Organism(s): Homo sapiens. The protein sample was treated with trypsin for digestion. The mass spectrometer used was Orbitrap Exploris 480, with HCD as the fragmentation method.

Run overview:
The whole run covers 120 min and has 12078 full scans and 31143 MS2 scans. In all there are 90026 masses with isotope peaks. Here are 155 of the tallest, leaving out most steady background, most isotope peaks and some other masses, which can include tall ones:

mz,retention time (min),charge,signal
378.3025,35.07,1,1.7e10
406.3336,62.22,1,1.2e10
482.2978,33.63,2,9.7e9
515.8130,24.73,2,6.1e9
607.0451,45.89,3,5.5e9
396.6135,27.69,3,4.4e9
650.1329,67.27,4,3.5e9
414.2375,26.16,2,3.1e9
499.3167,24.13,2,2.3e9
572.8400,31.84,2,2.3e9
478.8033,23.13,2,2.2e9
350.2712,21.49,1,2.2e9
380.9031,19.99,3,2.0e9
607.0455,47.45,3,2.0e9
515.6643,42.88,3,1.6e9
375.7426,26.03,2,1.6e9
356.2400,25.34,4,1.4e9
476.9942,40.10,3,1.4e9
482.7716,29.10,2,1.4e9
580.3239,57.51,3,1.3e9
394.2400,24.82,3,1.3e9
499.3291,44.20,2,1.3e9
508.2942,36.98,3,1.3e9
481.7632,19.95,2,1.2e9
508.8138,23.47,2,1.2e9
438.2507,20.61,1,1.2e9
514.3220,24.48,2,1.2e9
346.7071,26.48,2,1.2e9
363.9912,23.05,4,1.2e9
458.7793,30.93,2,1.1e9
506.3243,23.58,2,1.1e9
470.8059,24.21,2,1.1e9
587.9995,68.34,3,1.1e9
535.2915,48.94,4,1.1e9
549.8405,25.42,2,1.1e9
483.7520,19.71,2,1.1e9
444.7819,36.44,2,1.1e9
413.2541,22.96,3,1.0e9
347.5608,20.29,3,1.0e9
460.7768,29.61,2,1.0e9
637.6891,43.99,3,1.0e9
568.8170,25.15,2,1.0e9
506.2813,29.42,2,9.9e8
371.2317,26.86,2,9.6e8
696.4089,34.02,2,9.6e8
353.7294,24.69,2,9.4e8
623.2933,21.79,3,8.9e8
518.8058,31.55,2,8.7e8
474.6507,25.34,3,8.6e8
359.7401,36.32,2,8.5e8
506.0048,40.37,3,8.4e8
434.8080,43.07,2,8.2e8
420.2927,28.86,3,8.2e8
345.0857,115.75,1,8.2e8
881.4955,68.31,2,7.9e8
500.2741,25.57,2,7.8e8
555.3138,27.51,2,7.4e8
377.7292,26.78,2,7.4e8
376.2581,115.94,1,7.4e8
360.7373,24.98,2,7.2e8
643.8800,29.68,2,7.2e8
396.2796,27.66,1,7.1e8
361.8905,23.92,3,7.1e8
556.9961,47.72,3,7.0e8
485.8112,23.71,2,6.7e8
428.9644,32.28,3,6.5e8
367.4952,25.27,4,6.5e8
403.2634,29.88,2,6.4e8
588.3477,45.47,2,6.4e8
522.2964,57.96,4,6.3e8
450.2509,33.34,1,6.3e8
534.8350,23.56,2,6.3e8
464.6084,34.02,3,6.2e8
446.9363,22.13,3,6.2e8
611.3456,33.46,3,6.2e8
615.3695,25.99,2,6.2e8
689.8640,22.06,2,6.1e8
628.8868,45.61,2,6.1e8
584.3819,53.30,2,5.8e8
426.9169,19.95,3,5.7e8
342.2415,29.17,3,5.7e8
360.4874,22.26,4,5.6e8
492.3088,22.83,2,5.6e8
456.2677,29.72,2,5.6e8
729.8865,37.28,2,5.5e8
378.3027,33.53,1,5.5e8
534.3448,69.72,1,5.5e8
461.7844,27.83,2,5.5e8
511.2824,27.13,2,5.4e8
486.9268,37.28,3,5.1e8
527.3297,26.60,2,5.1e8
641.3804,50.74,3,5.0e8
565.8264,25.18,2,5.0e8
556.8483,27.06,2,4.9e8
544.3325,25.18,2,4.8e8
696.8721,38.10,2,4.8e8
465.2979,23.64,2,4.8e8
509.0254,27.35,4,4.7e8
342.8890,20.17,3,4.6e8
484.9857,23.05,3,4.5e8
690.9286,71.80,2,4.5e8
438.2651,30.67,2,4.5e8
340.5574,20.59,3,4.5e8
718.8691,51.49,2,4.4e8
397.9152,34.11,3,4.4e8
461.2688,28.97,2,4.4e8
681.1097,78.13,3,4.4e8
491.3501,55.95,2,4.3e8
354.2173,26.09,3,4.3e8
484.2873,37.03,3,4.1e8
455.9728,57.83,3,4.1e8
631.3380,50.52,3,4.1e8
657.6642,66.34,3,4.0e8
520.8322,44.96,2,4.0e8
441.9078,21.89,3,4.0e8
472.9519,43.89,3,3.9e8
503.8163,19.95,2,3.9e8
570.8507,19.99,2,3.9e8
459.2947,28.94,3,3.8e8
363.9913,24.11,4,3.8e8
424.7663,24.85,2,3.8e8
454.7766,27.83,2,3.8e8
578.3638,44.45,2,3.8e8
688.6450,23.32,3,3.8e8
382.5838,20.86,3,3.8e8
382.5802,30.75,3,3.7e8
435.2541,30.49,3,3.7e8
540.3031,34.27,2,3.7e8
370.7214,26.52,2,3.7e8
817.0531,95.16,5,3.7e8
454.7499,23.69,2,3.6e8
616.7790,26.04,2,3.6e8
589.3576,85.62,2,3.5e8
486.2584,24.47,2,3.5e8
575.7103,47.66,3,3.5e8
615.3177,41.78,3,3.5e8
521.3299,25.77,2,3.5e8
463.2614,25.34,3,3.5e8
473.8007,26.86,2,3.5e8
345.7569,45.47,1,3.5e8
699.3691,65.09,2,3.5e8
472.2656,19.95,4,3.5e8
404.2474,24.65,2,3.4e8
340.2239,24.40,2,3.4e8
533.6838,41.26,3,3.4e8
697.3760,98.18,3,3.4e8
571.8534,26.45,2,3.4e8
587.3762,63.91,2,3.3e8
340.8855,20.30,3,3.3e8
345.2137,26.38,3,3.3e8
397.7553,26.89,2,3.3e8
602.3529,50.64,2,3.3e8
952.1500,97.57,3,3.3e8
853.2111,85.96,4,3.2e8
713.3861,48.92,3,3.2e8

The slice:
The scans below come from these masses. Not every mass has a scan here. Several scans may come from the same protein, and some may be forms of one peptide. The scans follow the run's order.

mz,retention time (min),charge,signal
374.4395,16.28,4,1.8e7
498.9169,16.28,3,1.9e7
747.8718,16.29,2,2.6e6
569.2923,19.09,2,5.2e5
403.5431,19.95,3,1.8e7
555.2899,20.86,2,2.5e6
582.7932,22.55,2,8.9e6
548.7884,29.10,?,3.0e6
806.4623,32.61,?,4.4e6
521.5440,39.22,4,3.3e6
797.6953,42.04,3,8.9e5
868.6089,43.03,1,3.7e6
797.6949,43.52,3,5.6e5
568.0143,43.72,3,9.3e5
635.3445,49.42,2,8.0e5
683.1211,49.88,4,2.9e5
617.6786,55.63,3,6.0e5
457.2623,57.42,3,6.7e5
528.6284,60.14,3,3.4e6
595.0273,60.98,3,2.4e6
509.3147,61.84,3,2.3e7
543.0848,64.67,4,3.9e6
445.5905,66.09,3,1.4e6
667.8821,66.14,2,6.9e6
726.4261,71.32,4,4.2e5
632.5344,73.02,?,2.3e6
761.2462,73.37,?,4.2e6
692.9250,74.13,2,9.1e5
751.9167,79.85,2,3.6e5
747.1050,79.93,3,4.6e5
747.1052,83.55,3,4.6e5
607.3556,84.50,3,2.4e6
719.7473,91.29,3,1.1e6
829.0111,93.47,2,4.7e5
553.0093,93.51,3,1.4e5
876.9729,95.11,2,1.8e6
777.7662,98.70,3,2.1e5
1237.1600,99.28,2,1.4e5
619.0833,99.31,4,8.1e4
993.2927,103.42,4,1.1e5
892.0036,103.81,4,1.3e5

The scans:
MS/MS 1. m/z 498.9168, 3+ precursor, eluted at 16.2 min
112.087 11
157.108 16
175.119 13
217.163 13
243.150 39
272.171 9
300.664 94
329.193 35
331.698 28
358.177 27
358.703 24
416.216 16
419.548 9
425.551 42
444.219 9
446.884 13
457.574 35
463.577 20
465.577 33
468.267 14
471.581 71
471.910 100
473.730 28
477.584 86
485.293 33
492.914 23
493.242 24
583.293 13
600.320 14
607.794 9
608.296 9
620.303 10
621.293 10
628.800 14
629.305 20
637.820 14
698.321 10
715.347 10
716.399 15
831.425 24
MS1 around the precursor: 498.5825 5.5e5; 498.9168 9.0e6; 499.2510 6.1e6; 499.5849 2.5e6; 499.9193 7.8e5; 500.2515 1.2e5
Suggested sequence: [+304.2071]-RGM[+15.9949]DDDRGPR 99%
Peak assignments: 112.087 immonium R-NH3 | 157.108 y(1)-H2O | 175.119 y(1) | 243.150 y(4)++ | 272.171 y(2) | 300.664 y(5)++ | 329.193 y(3) | 358.177 y(6)++ | 468.267 y(4)-NH3 | 477.584 precursor-CH4SO+++ | 485.293 y(4) | 492.914 precursor-H2O+++ | 493.242 precursor-NH3+++ | 583.293 y(5)-NH3 | 600.320 y(5) | 698.321 y(6)-NH3 | 715.347 y(6) | 716.399 b(4)-CH4SO | 831.425 b(5)-CH4SO

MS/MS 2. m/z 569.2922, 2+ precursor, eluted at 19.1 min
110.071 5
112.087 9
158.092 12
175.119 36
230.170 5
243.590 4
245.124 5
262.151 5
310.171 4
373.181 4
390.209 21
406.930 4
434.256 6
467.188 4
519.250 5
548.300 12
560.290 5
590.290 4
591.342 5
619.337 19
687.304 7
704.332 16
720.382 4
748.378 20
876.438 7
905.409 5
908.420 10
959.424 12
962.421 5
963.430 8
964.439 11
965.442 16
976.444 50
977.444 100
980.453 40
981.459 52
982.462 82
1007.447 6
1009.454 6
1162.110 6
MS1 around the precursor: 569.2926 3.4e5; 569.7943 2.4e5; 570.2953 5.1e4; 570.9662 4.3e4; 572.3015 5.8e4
Suggested sequence: [+304.2071]-ENAEQSR 99%
Peak assignments: 112.087 immonium R-NH3 | 158.092 y(1)-NH3 | 175.119 y(1) | 245.124 y(2)-NH3 | 262.151 y(2) | 373.181 y(3)-NH3 | 390.209 y(3) | 434.256 b(1) | 519.250 y(4) | 548.300 b(2) | 560.290 precursor-H2O++ | 590.290 y(5) | 591.342 a(3) | 619.337 b(3) | 687.304 y(6)-NH3 | 704.332 y(6) | 720.382 a(4) | 748.378 b(4) | 876.438 b(5)

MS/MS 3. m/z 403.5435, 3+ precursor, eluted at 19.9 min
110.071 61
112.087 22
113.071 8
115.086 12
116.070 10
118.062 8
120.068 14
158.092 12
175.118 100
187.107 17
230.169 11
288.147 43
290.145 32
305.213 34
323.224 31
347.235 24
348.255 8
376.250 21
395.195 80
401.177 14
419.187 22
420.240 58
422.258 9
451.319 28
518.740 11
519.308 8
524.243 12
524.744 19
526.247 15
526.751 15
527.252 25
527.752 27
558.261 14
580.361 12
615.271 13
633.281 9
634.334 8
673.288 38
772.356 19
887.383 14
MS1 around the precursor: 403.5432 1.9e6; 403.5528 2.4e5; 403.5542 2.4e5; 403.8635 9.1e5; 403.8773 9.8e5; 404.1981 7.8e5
Suggested sequence: [+304.2071]-DVDREDR 99%
Peak assignments: 112.087 immonium R-NH3 | 158.092 y(1)-NH3 | 175.118 y(1) | 288.147 y(4)++ | 290.145 y(2) | 305.213 tag ion | 395.195 y(6)++ | 401.177 y(3)-H2O | 419.187 y(3) | 420.240 b(1) | 519.308 b(2) | 558.261 y(4)-NH3 | 634.334 b(3) | 673.288 y(5)-NH3 | 772.356 y(6)-NH3

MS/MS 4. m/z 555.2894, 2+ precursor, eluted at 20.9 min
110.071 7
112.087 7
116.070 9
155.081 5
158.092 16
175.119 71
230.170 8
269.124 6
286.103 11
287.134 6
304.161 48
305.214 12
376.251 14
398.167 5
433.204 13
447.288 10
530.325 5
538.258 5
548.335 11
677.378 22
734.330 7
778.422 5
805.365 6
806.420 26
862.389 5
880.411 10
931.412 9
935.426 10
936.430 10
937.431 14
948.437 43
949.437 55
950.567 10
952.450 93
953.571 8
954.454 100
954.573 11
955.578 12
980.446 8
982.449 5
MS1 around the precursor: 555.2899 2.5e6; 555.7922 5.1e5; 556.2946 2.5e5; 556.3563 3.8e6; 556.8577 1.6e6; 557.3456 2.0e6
Suggested sequence: [+304.2071]-AESDVER 45%; else [+304.2071]-AAQ[+0.9840]ETER 10%; else [+304.2071]-AAQ[+0.9840]TEER 5%
Peak assignments under the best match: 112.087 immonium R-NH3 | 158.092 y(1)-NH3 | 175.119 y(1) | 287.134 y(2)-NH3 | 304.161 y(2) | 305.214 tag ion | 376.251 b(1) | 734.330 y(6) | 778.422 a(5) | 806.420 b(5)

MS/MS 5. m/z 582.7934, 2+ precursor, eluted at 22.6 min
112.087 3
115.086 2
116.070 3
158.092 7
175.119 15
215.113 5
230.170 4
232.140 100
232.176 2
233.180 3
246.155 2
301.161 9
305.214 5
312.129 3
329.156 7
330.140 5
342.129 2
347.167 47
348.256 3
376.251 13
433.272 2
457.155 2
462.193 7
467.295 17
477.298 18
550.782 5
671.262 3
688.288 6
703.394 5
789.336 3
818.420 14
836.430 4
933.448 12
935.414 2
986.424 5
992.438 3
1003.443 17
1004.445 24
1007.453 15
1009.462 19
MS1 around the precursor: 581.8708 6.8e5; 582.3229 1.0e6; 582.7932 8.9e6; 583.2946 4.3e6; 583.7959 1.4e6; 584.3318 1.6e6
Suggested sequence: [+304.2071]-ATPEDN[+0.9840]GR 99%
Peak assignments: 112.087 immonium R-NH3 | 158.092 y(1)-NH3 | 175.119 y(1) | 215.113 y(2)-NH3 | 232.140 y(2) | 305.214 tag ion | 329.156 y(3)-H2O | 330.140 y(3)-NH3 | 342.129 PED internal | 347.167 y(3) | 348.256 a(1) | 376.251 b(1) | 457.155 PEDN[+0.9840] internal | 462.193 y(4) | 477.298 b(2) | 671.262 y(6)-NH3 | 688.288 y(6) | 703.394 b(4) | 789.336 y(7) | 818.420 b(5) | 933.448 b(6)

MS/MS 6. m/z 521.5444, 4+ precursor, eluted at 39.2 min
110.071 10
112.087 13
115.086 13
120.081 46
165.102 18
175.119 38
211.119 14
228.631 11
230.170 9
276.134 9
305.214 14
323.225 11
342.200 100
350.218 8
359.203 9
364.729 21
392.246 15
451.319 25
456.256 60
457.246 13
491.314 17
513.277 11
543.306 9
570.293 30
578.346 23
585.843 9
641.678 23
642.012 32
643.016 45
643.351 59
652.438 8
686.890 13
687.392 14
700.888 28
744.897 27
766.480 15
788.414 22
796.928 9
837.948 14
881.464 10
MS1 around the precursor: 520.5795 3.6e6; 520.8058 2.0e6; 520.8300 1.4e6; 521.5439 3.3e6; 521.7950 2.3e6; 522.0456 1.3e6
Suggested sequence: [+304.2071]-SVSPLRPETEARPPSR 99%
Peak assignments: 112.087 immonium R-NH3 | 175.119 y(1) | 228.631 y(4)++ | 305.214 tag ion | 342.200 y(6)++ | 359.203 y(3) | 392.246 b(1) | 456.256 y(4) | 457.246 y(8)++ | 491.314 b(2) | 543.306 b(12)+++ | 570.293 y(10)++ | 578.346 b(3) | 585.843 b(8)++ | 700.888 b(10)++ | 744.897 y(13)-NH3++ | 788.414 y(14)-NH3++ | 796.928 y(14)++ | 837.948 y(15)-NH3++

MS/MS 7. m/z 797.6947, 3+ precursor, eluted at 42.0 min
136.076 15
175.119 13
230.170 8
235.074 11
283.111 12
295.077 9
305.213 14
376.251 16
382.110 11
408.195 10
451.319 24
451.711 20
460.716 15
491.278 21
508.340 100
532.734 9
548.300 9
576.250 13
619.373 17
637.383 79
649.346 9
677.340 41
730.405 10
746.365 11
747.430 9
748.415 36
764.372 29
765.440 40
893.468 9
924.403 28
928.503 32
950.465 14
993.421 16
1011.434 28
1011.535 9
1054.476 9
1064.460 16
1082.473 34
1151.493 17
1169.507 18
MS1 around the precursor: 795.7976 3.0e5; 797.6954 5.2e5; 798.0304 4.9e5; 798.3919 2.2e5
Suggested sequence: [+304.2071]-ADGESC[+57.0215]SASM[+15.9949]M[+15.9949]YQEGK[+304.2071] 99%
Peak assignments: 136.076 immonium Y | 235.074 SM[+15.9949] internal | 295.077 M[+15.9949]M[+15.9949] internal | 305.213 tag ion | 376.251 b(1) | 382.110 SM[+15.9949]M[+15.9949] internal | 451.319 y(1) | 491.278 b(2) | 508.340 y(2) | 548.300 b(3) | 619.373 y(3)-H2O | 637.383 y(3) | 649.346 a(4) | 677.340 b(4) | 746.365 b(5)-H2O | 747.430 y(4)-H2O | 748.415 y(4)-NH3 | 764.372 b(5) | 765.440 y(4) | 924.403 b(6) | 928.503 y(5) | 993.421 b(7)-H2O | 1011.434 b(7) | 1011.535 y(6)-CH4SO | 1054.476 a(8) | 1064.460 b(8)-H2O | 1082.473 b(8) | 1151.493 b(9)-H2O | 1169.507 b(9)

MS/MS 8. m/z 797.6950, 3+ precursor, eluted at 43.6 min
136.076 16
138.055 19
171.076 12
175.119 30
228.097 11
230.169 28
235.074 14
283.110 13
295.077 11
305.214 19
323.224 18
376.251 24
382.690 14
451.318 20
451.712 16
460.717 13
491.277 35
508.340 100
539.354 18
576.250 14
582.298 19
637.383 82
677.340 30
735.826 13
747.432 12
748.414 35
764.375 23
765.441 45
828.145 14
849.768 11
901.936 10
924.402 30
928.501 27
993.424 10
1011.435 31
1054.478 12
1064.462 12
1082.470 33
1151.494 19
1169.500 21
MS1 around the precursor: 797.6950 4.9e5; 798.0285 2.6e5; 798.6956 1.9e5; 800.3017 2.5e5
Same precursor as scan 7, but 2 min later. Shared peaks include that scan's b(7), b(8), b(9), y(1), y(2), y(3), y(4) and y(5).
Suggested sequence: [+304.2071]-ADGESC[+57.0215]SASM[+15.9949]M[+15.9949]YQEGK[+304.2071] 99%
Peak assignments: 136.076 immonium Y | 235.074 SM[+15.9949] internal | 295.077 M[+15.9949]M[+15.9949] internal | 305.214 tag ion | 376.251 b(1) | 451.318 y(1) | 491.277 b(2) | 508.340 y(2) | 637.383 y(3) | 677.340 b(4) | 747.432 y(4)-H2O | 748.414 y(4)-NH3 | 764.375 b(5) | 765.441 y(4) | 924.402 b(6) | 928.501 y(5) | 993.424 b(7)-H2O | 1011.435 b(7) | 1054.478 a(8) | 1064.462 b(8)-H2O | 1082.470 b(8) | 1151.494 b(9)-H2O | 1169.500 b(9)

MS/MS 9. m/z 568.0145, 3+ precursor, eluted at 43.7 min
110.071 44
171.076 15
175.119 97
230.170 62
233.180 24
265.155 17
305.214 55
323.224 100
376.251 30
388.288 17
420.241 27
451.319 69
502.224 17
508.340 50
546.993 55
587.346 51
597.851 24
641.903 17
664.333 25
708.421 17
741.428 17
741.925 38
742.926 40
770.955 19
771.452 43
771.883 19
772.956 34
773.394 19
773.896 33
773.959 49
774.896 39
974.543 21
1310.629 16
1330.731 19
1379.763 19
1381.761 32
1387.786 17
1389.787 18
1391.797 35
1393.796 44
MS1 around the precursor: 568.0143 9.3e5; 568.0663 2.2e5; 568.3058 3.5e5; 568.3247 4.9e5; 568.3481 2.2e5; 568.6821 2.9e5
Suggested sequence: [+304.2071]-DLNK[+304.2071]DGK[+304.2071] 45%
Peak assignments: 305.214 tag ion | 420.241 b(1) | 451.319 y(1) | 508.340 y(2) | 597.851 b(5)++ | 641.903 y(6)++

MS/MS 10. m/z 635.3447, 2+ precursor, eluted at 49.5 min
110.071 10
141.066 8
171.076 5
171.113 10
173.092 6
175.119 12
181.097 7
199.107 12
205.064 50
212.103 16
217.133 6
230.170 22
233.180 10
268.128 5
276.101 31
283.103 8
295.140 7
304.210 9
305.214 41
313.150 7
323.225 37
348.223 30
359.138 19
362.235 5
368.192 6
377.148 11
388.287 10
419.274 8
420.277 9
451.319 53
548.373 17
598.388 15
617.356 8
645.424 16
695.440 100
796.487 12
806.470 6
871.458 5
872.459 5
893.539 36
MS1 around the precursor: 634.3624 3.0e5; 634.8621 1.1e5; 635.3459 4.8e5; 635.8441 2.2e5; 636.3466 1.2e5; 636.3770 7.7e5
Suggested sequence: M[+15.9949]GATPTPFK[+304.2071] 99%
Peak assignments: 141.066 b(2)-CH4SO | 171.113 TP-CO internal | 173.092 AT internal | 181.097 TP-H2O internal | 199.107 TP internal | 205.064 b(2) | 212.103 b(3)-CH4SO | 276.101 b(3) | 305.214 tag ion | 313.150 b(4)-CH4SO | 359.138 b(4)-H2O | 377.148 b(4) | 451.319 y(1) | 598.388 y(2) | 695.440 y(3) | 796.487 y(4) | 893.539 y(5)

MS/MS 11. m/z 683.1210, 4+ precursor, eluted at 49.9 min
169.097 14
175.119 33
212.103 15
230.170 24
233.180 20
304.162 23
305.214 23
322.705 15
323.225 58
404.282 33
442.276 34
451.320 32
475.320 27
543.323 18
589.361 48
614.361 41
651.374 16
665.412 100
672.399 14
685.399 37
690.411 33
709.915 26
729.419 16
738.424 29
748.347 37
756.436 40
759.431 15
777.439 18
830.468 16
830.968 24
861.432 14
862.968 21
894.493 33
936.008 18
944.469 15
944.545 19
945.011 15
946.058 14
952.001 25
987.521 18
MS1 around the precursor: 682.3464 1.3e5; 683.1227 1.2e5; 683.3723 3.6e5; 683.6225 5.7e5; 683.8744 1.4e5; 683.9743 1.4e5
Suggested sequence: [+304.2071]-VANTSTQTM[+15.9949]GPR[+28.0313]PAAAAAAATPAVR 80%
Peak assignments: 169.097 PA internal | 175.119 y(1) | 305.214 tag ion | 404.282 b(1) | 442.276 y(4) | 475.320 b(2) | 543.323 y(5) | 589.361 b(3) | 614.361 y(6) | 672.399 b(4)-H2O | 685.399 y(7) | 690.411 b(4) | 709.915 y(15)++ | 729.419 y(16)-H2O++ | 738.424 y(16)++ | 756.436 y(8) | 759.431 b(5)-H2O | 777.439 b(5) | 952.001 b(16)++ | 987.521 b(17)++

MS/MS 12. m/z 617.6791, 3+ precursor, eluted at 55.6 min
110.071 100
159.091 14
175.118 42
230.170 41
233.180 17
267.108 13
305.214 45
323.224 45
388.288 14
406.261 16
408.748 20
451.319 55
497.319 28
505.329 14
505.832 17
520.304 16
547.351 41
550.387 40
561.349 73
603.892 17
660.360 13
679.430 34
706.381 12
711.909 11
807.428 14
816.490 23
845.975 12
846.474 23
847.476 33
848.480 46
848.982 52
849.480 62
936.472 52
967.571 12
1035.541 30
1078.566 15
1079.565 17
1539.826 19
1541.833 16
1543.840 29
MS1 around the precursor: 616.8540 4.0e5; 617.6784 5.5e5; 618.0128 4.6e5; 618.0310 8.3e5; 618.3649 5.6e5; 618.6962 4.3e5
Suggested sequence: [+304.2071]-NTWTEVHEVK[+304.2071] 98%
Peak assignments: 110.071 immonium H | 159.091 immonium W | 305.214 tag ion | 408.748 y(4)++ | 451.319 y(1) | 520.304 b(2) | 550.387 y(2) | 679.430 y(3) | 706.381 b(3) | 807.428 b(4) | 816.490 y(4) | 936.472 b(5) | 1035.541 b(6)

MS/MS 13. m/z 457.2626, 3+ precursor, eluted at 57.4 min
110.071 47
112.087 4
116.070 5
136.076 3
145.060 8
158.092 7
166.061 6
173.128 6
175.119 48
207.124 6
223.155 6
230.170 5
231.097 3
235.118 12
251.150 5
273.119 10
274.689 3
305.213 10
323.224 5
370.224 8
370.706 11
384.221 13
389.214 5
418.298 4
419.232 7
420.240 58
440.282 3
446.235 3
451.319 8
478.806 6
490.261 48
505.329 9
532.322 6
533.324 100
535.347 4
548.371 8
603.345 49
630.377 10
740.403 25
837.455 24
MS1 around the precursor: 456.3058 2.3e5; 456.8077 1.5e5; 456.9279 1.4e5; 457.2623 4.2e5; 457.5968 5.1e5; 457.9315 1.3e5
Suggested sequence: [+304.2071]-DLPHITVDR 99%
Peak assignments: 110.071 immonium H | 112.087 immonium R-NH3 | 158.092 y(1)-NH3 | 175.119 y(1) | 207.124 PH-CO internal | 223.155 HI-CO internal | 235.118 PH internal | 251.150 HI internal | 273.119 y(2)-NH3 | 305.213 tag ion | 370.706 y(6)++ | 384.221 b(4)++ | 389.214 y(3) | 419.232 y(7)++ | 420.240 b(1) | 490.261 y(4) | 505.329 a(2) | 533.324 b(2) | 603.345 y(5) | 630.377 b(3) | 740.403 y(6) | 837.455 y(7)

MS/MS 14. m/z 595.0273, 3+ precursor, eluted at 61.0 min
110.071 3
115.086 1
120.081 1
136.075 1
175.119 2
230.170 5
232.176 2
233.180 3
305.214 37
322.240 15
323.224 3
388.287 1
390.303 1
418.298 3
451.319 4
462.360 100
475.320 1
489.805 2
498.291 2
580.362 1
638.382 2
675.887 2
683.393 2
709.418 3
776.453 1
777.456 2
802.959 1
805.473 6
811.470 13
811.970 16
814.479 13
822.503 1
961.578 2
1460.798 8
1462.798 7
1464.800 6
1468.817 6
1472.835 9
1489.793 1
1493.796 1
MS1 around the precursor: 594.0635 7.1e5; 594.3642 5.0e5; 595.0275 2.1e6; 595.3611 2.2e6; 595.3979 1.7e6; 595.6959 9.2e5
Suggested sequence: [+304.2071]-LGYALRPQEK[+304.2071] 90%
Peak assignments: 136.075 immonium Y | 305.214 tag ion | 390.303 a(1) | 418.298 b(1) | 451.319 y(1) | 475.320 b(2) | 489.805 b(6)++ | 580.362 y(2) | 638.382 b(3) | 683.393 y(9)++ | 709.418 b(4) | 805.473 y(4) | 822.503 b(5) | 961.578 y(5)

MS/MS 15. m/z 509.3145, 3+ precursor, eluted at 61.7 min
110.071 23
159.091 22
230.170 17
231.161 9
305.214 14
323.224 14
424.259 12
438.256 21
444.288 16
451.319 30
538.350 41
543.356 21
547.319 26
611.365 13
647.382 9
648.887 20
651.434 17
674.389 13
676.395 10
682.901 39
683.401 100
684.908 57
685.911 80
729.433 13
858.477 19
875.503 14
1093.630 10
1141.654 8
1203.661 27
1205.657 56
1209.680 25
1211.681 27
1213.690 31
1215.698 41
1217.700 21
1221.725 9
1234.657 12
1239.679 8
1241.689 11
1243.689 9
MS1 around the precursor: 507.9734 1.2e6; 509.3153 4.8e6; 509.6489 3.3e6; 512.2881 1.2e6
Suggested sequence: [+304.2071]-RVWELSK[+304.2071] 99%
Peak assignments: 159.091 immonium W | 231.161 b(1)++ | 305.214 tag ion | 438.256 b(4)++ | 451.319 y(1) | 538.350 y(2) | 543.356 b(2)-NH3 | 651.434 y(3) | 729.433 b(3)-NH3 | 858.477 b(4)-NH3 | 875.503 b(4)

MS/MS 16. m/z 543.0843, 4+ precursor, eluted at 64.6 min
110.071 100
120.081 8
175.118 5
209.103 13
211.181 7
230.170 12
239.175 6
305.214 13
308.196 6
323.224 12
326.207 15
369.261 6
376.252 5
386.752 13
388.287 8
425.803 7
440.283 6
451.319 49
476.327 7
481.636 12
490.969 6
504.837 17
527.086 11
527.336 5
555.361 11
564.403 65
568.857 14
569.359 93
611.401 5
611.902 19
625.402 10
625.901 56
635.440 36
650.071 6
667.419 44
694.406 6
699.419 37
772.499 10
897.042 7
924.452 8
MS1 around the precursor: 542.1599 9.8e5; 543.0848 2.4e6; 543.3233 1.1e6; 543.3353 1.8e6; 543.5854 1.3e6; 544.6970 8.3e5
Suggested sequence: [+304.2071]-K[+304.2071]ITGEIM[+15.9949]HALK[+304.2071] 99%
Peak assignments: 110.071 immonium H | 209.103 HA internal | 305.214 tag ion | 369.261 b(1)++ | 386.752 y(4)++ | 425.803 b(2)++ | 451.319 y(1) | 476.327 b(3)++ | 504.837 b(4)++ | 527.086 precursor-CH4SO++++ | 527.336 precursor-CH4SO++++ 13C | 564.403 y(2) | 569.359 b(5)++ | 625.901 b(6)++ | 635.440 y(3) | 699.419 b(7)++ | 772.499 y(4)

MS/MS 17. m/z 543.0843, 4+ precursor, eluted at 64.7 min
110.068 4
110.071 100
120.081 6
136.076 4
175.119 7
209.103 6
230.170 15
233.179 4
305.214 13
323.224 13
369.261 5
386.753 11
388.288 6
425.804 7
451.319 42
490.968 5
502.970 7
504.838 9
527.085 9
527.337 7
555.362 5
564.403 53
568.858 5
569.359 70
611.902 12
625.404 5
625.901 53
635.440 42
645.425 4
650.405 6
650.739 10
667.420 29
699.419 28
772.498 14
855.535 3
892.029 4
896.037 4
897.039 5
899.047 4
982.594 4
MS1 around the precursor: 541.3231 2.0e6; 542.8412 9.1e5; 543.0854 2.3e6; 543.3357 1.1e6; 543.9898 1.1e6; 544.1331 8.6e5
The same precursor as scan 16 and at about the same time. The peaks in common include scan 16's b(5)++, b(6)++, b(7)++, y(1), y(2), y(3), y(4) and y(4)++.
Suggested sequence: [+304.2071]-K[+304.2071]ITGEIM[+15.9949]HALK[+304.2071] 99%
Peak assignments: 110.071 immonium H | 209.103 HA internal | 305.214 tag ion | 369.261 b(1)++ | 386.753 y(4)++ | 425.804 b(2)++ | 451.319 y(1) | 504.838 b(4)++ | 527.085 precursor-CH4SO++++ | 527.337 precursor-CH4SO++++ 13C | 564.403 y(2) | 569.359 b(5)++ | 625.901 b(6)++ | 635.440 y(3) | 699.419 b(7)++ | 772.498 y(4) | 855.535 y(5)-CH4SO

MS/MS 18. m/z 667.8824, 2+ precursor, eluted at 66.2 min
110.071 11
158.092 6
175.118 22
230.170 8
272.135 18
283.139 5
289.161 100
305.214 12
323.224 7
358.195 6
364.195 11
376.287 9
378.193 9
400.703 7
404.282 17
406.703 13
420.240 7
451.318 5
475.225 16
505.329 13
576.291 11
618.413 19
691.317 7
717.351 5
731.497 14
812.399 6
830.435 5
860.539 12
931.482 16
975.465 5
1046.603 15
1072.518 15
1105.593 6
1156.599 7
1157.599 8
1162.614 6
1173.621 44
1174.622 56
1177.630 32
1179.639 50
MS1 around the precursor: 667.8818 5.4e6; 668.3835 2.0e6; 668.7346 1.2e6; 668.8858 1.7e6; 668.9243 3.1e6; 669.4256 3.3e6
Suggested sequence: [+304.2071]-VTILEADNR 99%
Peak assignments: 158.092 y(1)-NH3 | 175.118 y(1) | 272.135 y(2)-NH3 | 289.161 y(2) | 305.214 tag ion | 376.287 a(1) | 404.282 b(1) | 475.225 y(4) | 505.329 b(2) | 618.413 b(3) | 717.351 y(6) | 731.497 b(4) | 830.435 y(7) | 860.539 b(5) | 931.482 y(8) | 1046.603 b(7)

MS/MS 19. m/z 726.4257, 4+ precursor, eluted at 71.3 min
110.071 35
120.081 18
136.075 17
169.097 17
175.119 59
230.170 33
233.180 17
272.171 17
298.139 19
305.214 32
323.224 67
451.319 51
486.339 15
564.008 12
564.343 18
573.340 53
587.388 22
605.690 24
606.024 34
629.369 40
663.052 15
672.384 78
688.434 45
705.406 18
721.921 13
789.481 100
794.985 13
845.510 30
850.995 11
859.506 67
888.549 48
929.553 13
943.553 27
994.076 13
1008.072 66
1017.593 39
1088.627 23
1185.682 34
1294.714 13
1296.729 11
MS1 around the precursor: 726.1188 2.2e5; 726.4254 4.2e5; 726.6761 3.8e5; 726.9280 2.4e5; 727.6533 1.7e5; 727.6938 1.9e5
Suggested sequence: [+304.2071]-ELK[+304.2071]REPAVGEPAEVTTTVLVR 99%
Peak assignments: 169.097 PA internal | 175.119 y(1) | 298.139 EPA internal | 305.214 tag ion | 486.339 y(4) | 573.340 b(10)+++ | 587.388 y(5) | 605.690 b(11)+++ | 606.024 b(11)+++ 13C | 629.369 b(12)+++ | 672.384 b(13)+++ | 688.434 y(6) | 705.406 b(14)+++ | 721.921 precursor-H2O++++ | 789.481 y(7) | 794.985 b(9)++ | 850.995 b(10)-NH3++ | 859.506 b(10)++ | 888.549 y(8) | 943.553 b(12)++ | 1008.072 b(13)++ | 1017.593 y(9) | 1088.627 y(10) | 1185.682 y(11)

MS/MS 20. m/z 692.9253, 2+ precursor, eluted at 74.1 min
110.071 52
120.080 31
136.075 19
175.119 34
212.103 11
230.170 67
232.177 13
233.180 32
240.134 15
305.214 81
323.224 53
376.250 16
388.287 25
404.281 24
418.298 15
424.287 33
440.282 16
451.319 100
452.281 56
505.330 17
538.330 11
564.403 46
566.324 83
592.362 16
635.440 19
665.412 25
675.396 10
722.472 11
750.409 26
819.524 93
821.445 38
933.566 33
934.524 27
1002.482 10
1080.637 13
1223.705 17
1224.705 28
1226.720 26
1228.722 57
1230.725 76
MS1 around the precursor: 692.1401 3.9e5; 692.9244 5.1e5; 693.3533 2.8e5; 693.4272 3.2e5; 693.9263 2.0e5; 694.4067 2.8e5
Suggested sequence: [+304.2071]-FNPSALK[+304.2071] 99%
Peak assignments: 120.080 immonium F | 212.103 NP internal | 305.214 tag ion | 424.287 a(1) | 451.319 y(1) | 452.281 b(1) | 538.330 a(2) | 564.403 y(2) | 566.324 b(2) | 635.440 y(3) | 722.472 y(4) | 750.409 b(4) | 819.524 y(5) | 821.445 b(5) | 933.566 y(6) | 934.524 b(6)

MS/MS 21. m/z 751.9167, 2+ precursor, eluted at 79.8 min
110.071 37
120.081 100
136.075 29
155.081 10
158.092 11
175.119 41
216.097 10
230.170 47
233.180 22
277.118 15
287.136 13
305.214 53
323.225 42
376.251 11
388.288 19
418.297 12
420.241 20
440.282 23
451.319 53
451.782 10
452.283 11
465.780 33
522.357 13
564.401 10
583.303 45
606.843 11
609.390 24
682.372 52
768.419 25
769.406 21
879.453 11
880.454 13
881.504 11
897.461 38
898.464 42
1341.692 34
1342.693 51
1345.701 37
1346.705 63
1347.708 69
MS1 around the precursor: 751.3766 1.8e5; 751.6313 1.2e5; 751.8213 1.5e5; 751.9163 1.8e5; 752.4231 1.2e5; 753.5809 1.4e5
Suggested sequence: [+304.2071]-FSTQIYNLGR 90%
Peak assignments: 120.081 immonium F | 136.075 immonium Y | 158.092 y(1)-NH3 | 175.119 y(1) | 305.214 tag ion | 452.283 b(1) | 768.419 b(4) | 881.504 b(5)

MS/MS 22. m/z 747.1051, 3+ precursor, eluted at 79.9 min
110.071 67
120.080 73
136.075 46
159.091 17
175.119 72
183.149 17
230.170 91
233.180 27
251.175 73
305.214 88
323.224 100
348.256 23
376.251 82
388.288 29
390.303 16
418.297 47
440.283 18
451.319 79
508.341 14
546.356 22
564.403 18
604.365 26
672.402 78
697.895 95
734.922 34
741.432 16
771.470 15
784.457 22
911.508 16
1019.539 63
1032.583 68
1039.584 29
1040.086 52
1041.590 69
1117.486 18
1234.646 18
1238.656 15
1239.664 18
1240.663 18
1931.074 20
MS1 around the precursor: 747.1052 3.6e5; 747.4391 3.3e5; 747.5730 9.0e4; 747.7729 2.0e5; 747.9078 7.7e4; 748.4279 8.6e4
Suggested sequence: [+304.2071]-LQGGK[+304.2071]DFNVPLSISR 90%
Peak assignments: 120.080 immonium F | 175.119 y(1) | 305.214 tag ion | 390.303 a(1) | 418.297 b(1) | 546.356 b(2) | 604.365 b(6)++ | 672.402 y(6) | 734.922 b(8)++ | 741.432 precursor-NH3+++ | 771.470 y(7) | 784.457 b(9)++ | 911.508 y(14)++ | 1032.583 y(9)

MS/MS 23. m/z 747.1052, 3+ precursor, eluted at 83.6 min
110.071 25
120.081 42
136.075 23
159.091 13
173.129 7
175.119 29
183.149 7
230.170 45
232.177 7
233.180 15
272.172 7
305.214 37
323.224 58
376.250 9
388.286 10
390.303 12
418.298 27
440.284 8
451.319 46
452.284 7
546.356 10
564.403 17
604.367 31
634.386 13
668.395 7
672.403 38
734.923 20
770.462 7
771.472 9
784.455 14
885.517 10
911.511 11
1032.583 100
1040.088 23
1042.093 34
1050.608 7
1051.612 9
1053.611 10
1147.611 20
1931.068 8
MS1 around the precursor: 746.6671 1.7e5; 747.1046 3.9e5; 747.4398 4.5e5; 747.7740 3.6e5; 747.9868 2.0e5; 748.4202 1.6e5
Same precursor as scan 22, but 4 min later. Recurring here: scan 22's b(6)++, b(8)++, b(9)++, y(1), y(6), y(7), y(9) and y(14)++.
Suggested sequence: [+304.2071]-LQGGK[+304.2071]DFNVPLSISR 99%
Peak assignments: 120.081 immonium F | 175.119 y(1) | 305.214 tag ion | 390.303 a(1) | 418.298 b(1) | 546.356 b(2) | 604.367 b(6)++ | 672.403 y(6) | 734.923 b(8)++ | 771.472 y(7) | 784.455 b(9)++ | 885.517 y(8) | 911.511 y(14)++ | 1032.583 y(9) | 1147.611 y(10)

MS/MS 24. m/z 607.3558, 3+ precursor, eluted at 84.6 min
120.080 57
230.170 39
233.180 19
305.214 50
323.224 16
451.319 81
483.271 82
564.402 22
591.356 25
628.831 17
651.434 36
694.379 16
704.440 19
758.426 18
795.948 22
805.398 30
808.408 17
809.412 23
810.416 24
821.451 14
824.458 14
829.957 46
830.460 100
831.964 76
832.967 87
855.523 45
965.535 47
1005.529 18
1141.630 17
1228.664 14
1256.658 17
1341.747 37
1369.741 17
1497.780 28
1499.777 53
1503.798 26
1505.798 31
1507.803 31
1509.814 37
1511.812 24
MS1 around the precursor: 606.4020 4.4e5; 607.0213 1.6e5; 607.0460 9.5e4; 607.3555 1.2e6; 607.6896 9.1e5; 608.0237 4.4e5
Suggested sequence: [+304.2071]-FRIEDGFSLK[+304.2071] 90%
Peak assignments: 120.080 immonium F | 305.214 tag ion | 451.319 y(1) | 483.271 b(5)++ | 564.402 y(2) | 591.356 b(2)-NH3 | 628.831 b(8)++ | 651.434 y(3) | 704.440 b(3)-NH3 | 855.523 y(5) | 965.535 b(5) | 1005.529 b(6)-NH3 | 1228.664 a(8) | 1256.658 b(8) | 1341.747 a(9) | 1369.741 b(9)

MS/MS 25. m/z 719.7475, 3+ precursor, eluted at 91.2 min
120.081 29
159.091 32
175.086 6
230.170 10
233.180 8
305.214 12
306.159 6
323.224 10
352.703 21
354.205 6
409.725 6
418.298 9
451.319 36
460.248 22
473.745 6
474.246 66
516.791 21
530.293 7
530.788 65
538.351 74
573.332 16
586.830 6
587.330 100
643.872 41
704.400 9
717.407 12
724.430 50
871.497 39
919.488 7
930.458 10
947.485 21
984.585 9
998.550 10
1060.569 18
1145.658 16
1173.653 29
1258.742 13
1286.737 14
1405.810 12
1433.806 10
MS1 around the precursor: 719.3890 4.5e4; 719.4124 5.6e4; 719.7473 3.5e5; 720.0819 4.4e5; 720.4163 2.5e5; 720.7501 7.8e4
Suggested sequence: [+304.2071]-RQDNEILIFWSK[+304.2071] 99%
Peak assignments: 120.081 immonium F | 159.091 immonium W | 305.214 tag ion | 352.703 b(3)++ | 354.205 y(3)-NH3++ | 409.725 b(4)++ | 451.319 y(1) | 474.246 b(5)++ | 530.788 b(6)++ | 538.351 y(2) | 587.330 b(7)++ | 643.872 b(8)++ | 704.400 b(3) | 717.407 b(9)++ | 724.430 y(3) | 871.497 y(4) | 919.488 a(5) | 930.458 b(5)-NH3 | 947.485 b(5) | 984.585 y(5) | 1060.569 b(6) | 1145.658 a(7) | 1173.653 b(7) | 1258.742 a(8) | 1286.737 b(8) | 1405.810 a(9) | 1433.806 b(9)

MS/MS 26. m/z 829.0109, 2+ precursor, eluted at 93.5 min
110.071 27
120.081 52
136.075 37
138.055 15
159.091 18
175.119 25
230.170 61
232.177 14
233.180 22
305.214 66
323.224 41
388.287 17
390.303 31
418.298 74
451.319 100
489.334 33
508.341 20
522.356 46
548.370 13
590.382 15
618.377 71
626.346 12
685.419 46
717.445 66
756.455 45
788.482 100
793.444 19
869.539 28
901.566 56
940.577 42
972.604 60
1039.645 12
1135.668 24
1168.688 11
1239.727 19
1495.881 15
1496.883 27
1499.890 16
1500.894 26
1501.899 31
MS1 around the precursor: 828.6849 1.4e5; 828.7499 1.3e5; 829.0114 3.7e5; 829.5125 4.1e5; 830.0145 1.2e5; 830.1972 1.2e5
Suggested sequence: [+304.2071]-LAEVALAYAK[+304.2071] 99%
Peak assignments: 136.075 immonium Y | 305.214 tag ion | 390.303 a(1) | 418.298 b(1) | 451.319 y(1) | 489.334 b(2) | 522.356 y(2) | 590.382 a(3) | 618.377 b(3) | 685.419 y(3) | 717.445 b(4) | 756.455 y(4) | 788.482 b(5) | 869.539 y(5) | 901.566 b(6) | 940.577 y(6) | 972.604 b(7) | 1039.645 y(7) | 1135.668 b(8) | 1168.688 y(8) | 1239.727 y(9)

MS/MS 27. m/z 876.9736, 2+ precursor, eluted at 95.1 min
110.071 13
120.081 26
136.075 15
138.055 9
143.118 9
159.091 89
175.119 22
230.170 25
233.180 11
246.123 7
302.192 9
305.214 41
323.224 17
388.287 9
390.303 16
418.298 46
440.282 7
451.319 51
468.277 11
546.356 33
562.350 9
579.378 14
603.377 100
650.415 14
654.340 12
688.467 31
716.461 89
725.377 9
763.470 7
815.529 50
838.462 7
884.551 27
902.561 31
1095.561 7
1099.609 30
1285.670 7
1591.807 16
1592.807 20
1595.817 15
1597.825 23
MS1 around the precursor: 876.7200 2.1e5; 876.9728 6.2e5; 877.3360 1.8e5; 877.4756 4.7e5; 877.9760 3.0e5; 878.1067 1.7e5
Suggested sequence: [+304.2071]-YADALQEIIQER 90%
Peak assignments: 136.075 immonium Y | 175.119 y(1) | 305.214 tag ion | 440.282 a(1) | 468.277 b(1) | 654.340 b(3) | 725.377 b(4) | 838.462 b(5) | 1095.561 b(7) | 1099.609 y(9) | 1285.670 y(11)

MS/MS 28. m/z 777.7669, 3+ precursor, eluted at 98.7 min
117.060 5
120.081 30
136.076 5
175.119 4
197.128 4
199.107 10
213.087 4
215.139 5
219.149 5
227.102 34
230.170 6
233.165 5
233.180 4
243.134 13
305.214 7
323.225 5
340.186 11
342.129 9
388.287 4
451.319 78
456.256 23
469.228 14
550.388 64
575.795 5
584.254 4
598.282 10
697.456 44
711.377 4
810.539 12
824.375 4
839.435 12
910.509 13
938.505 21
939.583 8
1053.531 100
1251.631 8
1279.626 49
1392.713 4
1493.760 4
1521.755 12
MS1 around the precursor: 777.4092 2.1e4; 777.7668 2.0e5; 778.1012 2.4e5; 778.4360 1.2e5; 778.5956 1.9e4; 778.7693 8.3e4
Suggested sequence: [+42.0106]-SGLRPGTQVDPEIELFVK[+304.2071] 99%
Peak assignments: 120.081 immonium F | 199.107 PE-CO internal | 213.087 DP internal | 215.139 EI-CO internal | 227.102 PE internal | 243.134 EI internal | 305.214 tag ion | 340.186 PEI internal | 342.129 DPE internal | 451.319 y(1) | 456.256 b(4) | 469.228 PEIE internal | 550.388 y(2) | 575.795 b(11)++ | 598.282 PGTQVD internal | 697.456 y(3) | 711.377 b(7) | 810.539 y(4) | 839.435 b(8) | 910.509 a(9) | 938.505 b(9) | 939.583 y(5) | 1053.531 b(10) | 1251.631 a(12) | 1279.626 b(12) | 1392.713 b(13) | 1493.760 a(14) | 1521.755 b(14)

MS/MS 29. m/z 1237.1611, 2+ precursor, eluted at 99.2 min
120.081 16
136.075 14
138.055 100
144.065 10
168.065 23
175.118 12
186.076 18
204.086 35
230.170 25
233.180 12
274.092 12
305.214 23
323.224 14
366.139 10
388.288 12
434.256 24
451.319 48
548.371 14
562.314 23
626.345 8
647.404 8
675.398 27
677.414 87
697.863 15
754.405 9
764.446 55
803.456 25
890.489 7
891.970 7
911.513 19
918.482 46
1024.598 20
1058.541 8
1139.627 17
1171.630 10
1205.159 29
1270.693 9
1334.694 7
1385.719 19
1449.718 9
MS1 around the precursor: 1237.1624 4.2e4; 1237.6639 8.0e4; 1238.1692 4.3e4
Suggested sequence: [+304.2071]-EQLQDM[+15.9949]GLVDLFSPEK[+304.2071] 99%
Peak assignments: 120.081 immonium F | 305.214 tag ion | 434.256 b(1) | 451.319 y(1) | 562.314 b(2) | 647.404 a(3) | 675.398 b(3) | 677.414 y(3) | 764.446 y(4) | 803.456 b(4) | 890.489 a(5) | 911.513 y(5) | 918.482 b(5) | 1024.598 y(6) | 1058.541 b(7)-CH4SO | 1139.627 y(7) | 1171.630 b(8)-CH4SO | 1205.159 precursor-CH4SO++ | 1270.693 b(9)-CH4SO | 1334.694 b(9) | 1385.719 b(10)-CH4SO | 1449.718 b(10)

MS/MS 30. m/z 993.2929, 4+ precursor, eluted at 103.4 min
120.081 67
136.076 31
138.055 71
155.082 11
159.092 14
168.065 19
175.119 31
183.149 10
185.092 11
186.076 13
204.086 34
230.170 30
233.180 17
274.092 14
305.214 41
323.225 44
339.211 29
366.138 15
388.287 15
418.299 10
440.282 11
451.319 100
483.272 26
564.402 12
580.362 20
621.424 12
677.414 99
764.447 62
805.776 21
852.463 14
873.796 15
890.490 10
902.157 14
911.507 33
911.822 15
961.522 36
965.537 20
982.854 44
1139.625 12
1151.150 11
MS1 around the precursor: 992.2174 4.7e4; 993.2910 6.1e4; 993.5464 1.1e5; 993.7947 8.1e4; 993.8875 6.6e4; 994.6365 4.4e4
Relative to scan 29, the neutral mass is about 1496.83 Da heavier. The peaks in common include that scan's y(1), y(3), y(4), y(5) and y(7).
Suggested sequence: [+304.2071]-FRIEDGFSLK[+304.2071]EQLQDM[+15.9949]GLVDLFSPEK[+304.2071] 90%
Peak assignments: 120.081 immonium F | 185.092 SP internal | 305.214 tag ion | 339.211 y(3)++ | 451.319 y(1) | 483.272 b(5)++ | 580.362 y(2) | 677.414 y(3) | 764.447 y(4) | 805.776 b(15)+++ | 873.796 b(17)+++ | 911.507 y(5) | 965.537 b(5) | 982.854 b(20)+++ | 1139.625 y(7)

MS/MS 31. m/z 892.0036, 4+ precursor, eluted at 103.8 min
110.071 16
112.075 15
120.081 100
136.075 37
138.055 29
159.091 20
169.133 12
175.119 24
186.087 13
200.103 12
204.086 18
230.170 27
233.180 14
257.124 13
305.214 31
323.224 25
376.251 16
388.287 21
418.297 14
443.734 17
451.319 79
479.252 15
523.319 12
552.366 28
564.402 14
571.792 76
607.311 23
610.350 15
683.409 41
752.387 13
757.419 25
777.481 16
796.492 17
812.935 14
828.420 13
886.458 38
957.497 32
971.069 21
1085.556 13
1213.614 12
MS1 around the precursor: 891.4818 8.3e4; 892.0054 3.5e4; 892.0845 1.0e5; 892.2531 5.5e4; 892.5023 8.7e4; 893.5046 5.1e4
Suggested sequence: [+304.2071]-FASFEAQGALANIAVDK[+304.2071]ANLEIMTK[+304.2071] 98%
Peak assignments: 120.081 immonium F | 186.087 QG internal | 200.103 AQ internal | 257.124 AQG internal | 305.214 tag ion | 451.319 y(1) | 523.319 b(2) | 552.366 y(2) | 610.350 b(3) | 683.409 y(3) | 757.419 b(4) | 796.492 y(4) | 886.458 b(5) | 957.497 b(6) | 971.069 y(12)++ | 1085.556 b(7) | 1213.614 b(9)

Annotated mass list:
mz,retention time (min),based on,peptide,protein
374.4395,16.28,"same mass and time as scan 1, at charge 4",[+304.2071]-RGM[+15.9949]DDDRGPR,EIF3A
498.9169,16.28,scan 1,[+304.2071]-RGM[+15.9949]DDDRGPR,EIF3A
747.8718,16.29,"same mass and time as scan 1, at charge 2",[+304.2071]-RGM[+15.9949]DDDRGPR,EIF3A
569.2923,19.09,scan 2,[+304.2071]-ENAEQSR,SERPINC1
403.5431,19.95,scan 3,[+304.2071]-DVDREDR,EIF3A
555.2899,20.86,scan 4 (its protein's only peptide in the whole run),[+304.2071]-AESDVER (only a guess),"ARAP1, if the peptide is right (rests on one peptide)"
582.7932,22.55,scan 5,[+304.2071]-ATPEDN[+0.9840]GR,ICAM1
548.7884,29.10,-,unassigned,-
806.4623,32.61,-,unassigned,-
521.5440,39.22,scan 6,[+304.2071]-SVSPLRPETEARPPSR,SYNPO
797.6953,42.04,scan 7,[+304.2071]-ADGESC[+57.0215]SASM[+15.9949]M[+15.9949]YQEGK[+304.2071],SERPINC1
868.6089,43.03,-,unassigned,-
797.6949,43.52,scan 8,[+304.2071]-ADGESC[+57.0215]SASM[+15.9949]M[+15.9949]YQEGK[+304.2071],SERPINC1
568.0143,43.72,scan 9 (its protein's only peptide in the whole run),[+304.2071]-DLNK[+304.2071]DGK[+304.2071] (only a guess),"RCN1 (or a close relative), if the peptide is right (rests on one peptide)"
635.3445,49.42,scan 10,M[+15.9949]GATPTPFK[+304.2071],TJP2
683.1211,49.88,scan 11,[+304.2071]-VANTSTQTM[+15.9949]GPR[+28.0313]PAAAAAAATPAVR (uncertain),"PABPC1, if the peptide is right"
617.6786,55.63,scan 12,[+304.2071]-NTWTEVHEVK[+304.2071],IL4I1
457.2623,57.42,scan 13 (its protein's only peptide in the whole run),[+304.2071]-DLPHITVDR,MMP7 (rests on one peptide)
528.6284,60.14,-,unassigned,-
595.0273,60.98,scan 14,[+304.2071]-LGYALRPQEK[+304.2071],IL4I1
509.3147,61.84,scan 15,[+304.2071]-RVWELSK[+304.2071],SERPINC1
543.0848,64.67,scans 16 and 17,[+304.2071]-K[+304.2071]ITGEIM[+15.9949]HALK[+304.2071],PDLIM7
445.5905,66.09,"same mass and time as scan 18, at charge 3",[+304.2071]-VTILEADNR,IL4I1
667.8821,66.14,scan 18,[+304.2071]-VTILEADNR,IL4I1
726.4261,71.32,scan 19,[+304.2071]-ELK[+304.2071]REPAVGEPAEVTTTVLVR,ICAM1
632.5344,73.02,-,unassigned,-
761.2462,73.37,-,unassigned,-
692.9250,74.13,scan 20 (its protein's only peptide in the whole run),[+304.2071]-FNPSALK[+304.2071],LDB3 (or a close relative) (rests on one peptide)
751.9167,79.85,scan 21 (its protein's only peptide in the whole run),[+304.2071]-FSTQIYNLGR,LOXL4 (rests on one peptide)
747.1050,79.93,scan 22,[+304.2071]-LQGGK[+304.2071]DFNVPLSISR,PDLIM7
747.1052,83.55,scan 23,[+304.2071]-LQGGK[+304.2071]DFNVPLSISR,PDLIM7
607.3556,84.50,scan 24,[+304.2071]-FRIEDGFSLK[+304.2071],SERPINC1
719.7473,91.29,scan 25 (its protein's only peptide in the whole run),[+304.2071]-RQDNEILIFWSK[+304.2071],CRP (rests on one peptide)
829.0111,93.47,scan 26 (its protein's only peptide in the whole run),[+304.2071]-LAEVALAYAK[+304.2071],ALAD (rests on one peptide)
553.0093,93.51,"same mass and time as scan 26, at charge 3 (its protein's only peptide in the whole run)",[+304.2071]-LAEVALAYAK[+304.2071],ALAD (rests on one peptide)
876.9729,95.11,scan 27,[+304.2071]-YADALQEIIQER,SQOR
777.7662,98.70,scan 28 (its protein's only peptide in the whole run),[+42.0106]-SGLRPGTQVDPEIELFVK[+304.2071],CLIC2 (rests on one peptide)
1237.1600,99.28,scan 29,[+304.2071]-EQLQDM[+15.9949]GLVDLFSPEK[+304.2071],SERPINC1
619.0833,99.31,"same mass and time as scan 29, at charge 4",[+304.2071]-EQLQDM[+15.9949]GLVDLFSPEK[+304.2071],SERPINC1
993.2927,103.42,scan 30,[+304.2071]-FRIEDGFSLK[+304.2071]EQLQDM[+15.9949]GLVDLFSPEK[+304.2071],SERPINC1
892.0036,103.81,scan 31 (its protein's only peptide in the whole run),[+304.2071]-FASFEAQGALANIAVDK[+304.2071]ANLEIMTK[+304.2071],HLA-DRA (rests on one peptide)

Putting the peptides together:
- Scans 1 and 3: 2 peptides of Eukaryotic translation initiation factor 3 subunit A (EIF3A, Q14152). These scans cover residues 960-969 and 1232-1238 of its 1382 residues.
- Scans 2, 7, 8, 15, 24, 29 and 30: 6 peptides of Antithrombin-III (SERPINC1, P01008). These scans cover residues 79-85, 209-215, 274-289 and 355-380 of its 464 residues.
- Scans 5 and 19: 2 peptides of Intercellular adhesion molecule 1 (ICAM1, P05362). These scans cover residues 156-176 and 360-367 of its 532 residues.
- Scans 12, 14 and 18: 3 peptides of L-amino-acid oxidase (IL4I1, Q96RQ9). These scans cover residues 85-93, 144-153 and 166-175 of its 567 residues.
- Scans 16, 17, 22 and 23: 2 peptides of PDZ and LIM domain protein 7 (PDLIM7, Q9NR12). These scans cover residues 18-32 and 347-357 of its 457 residues.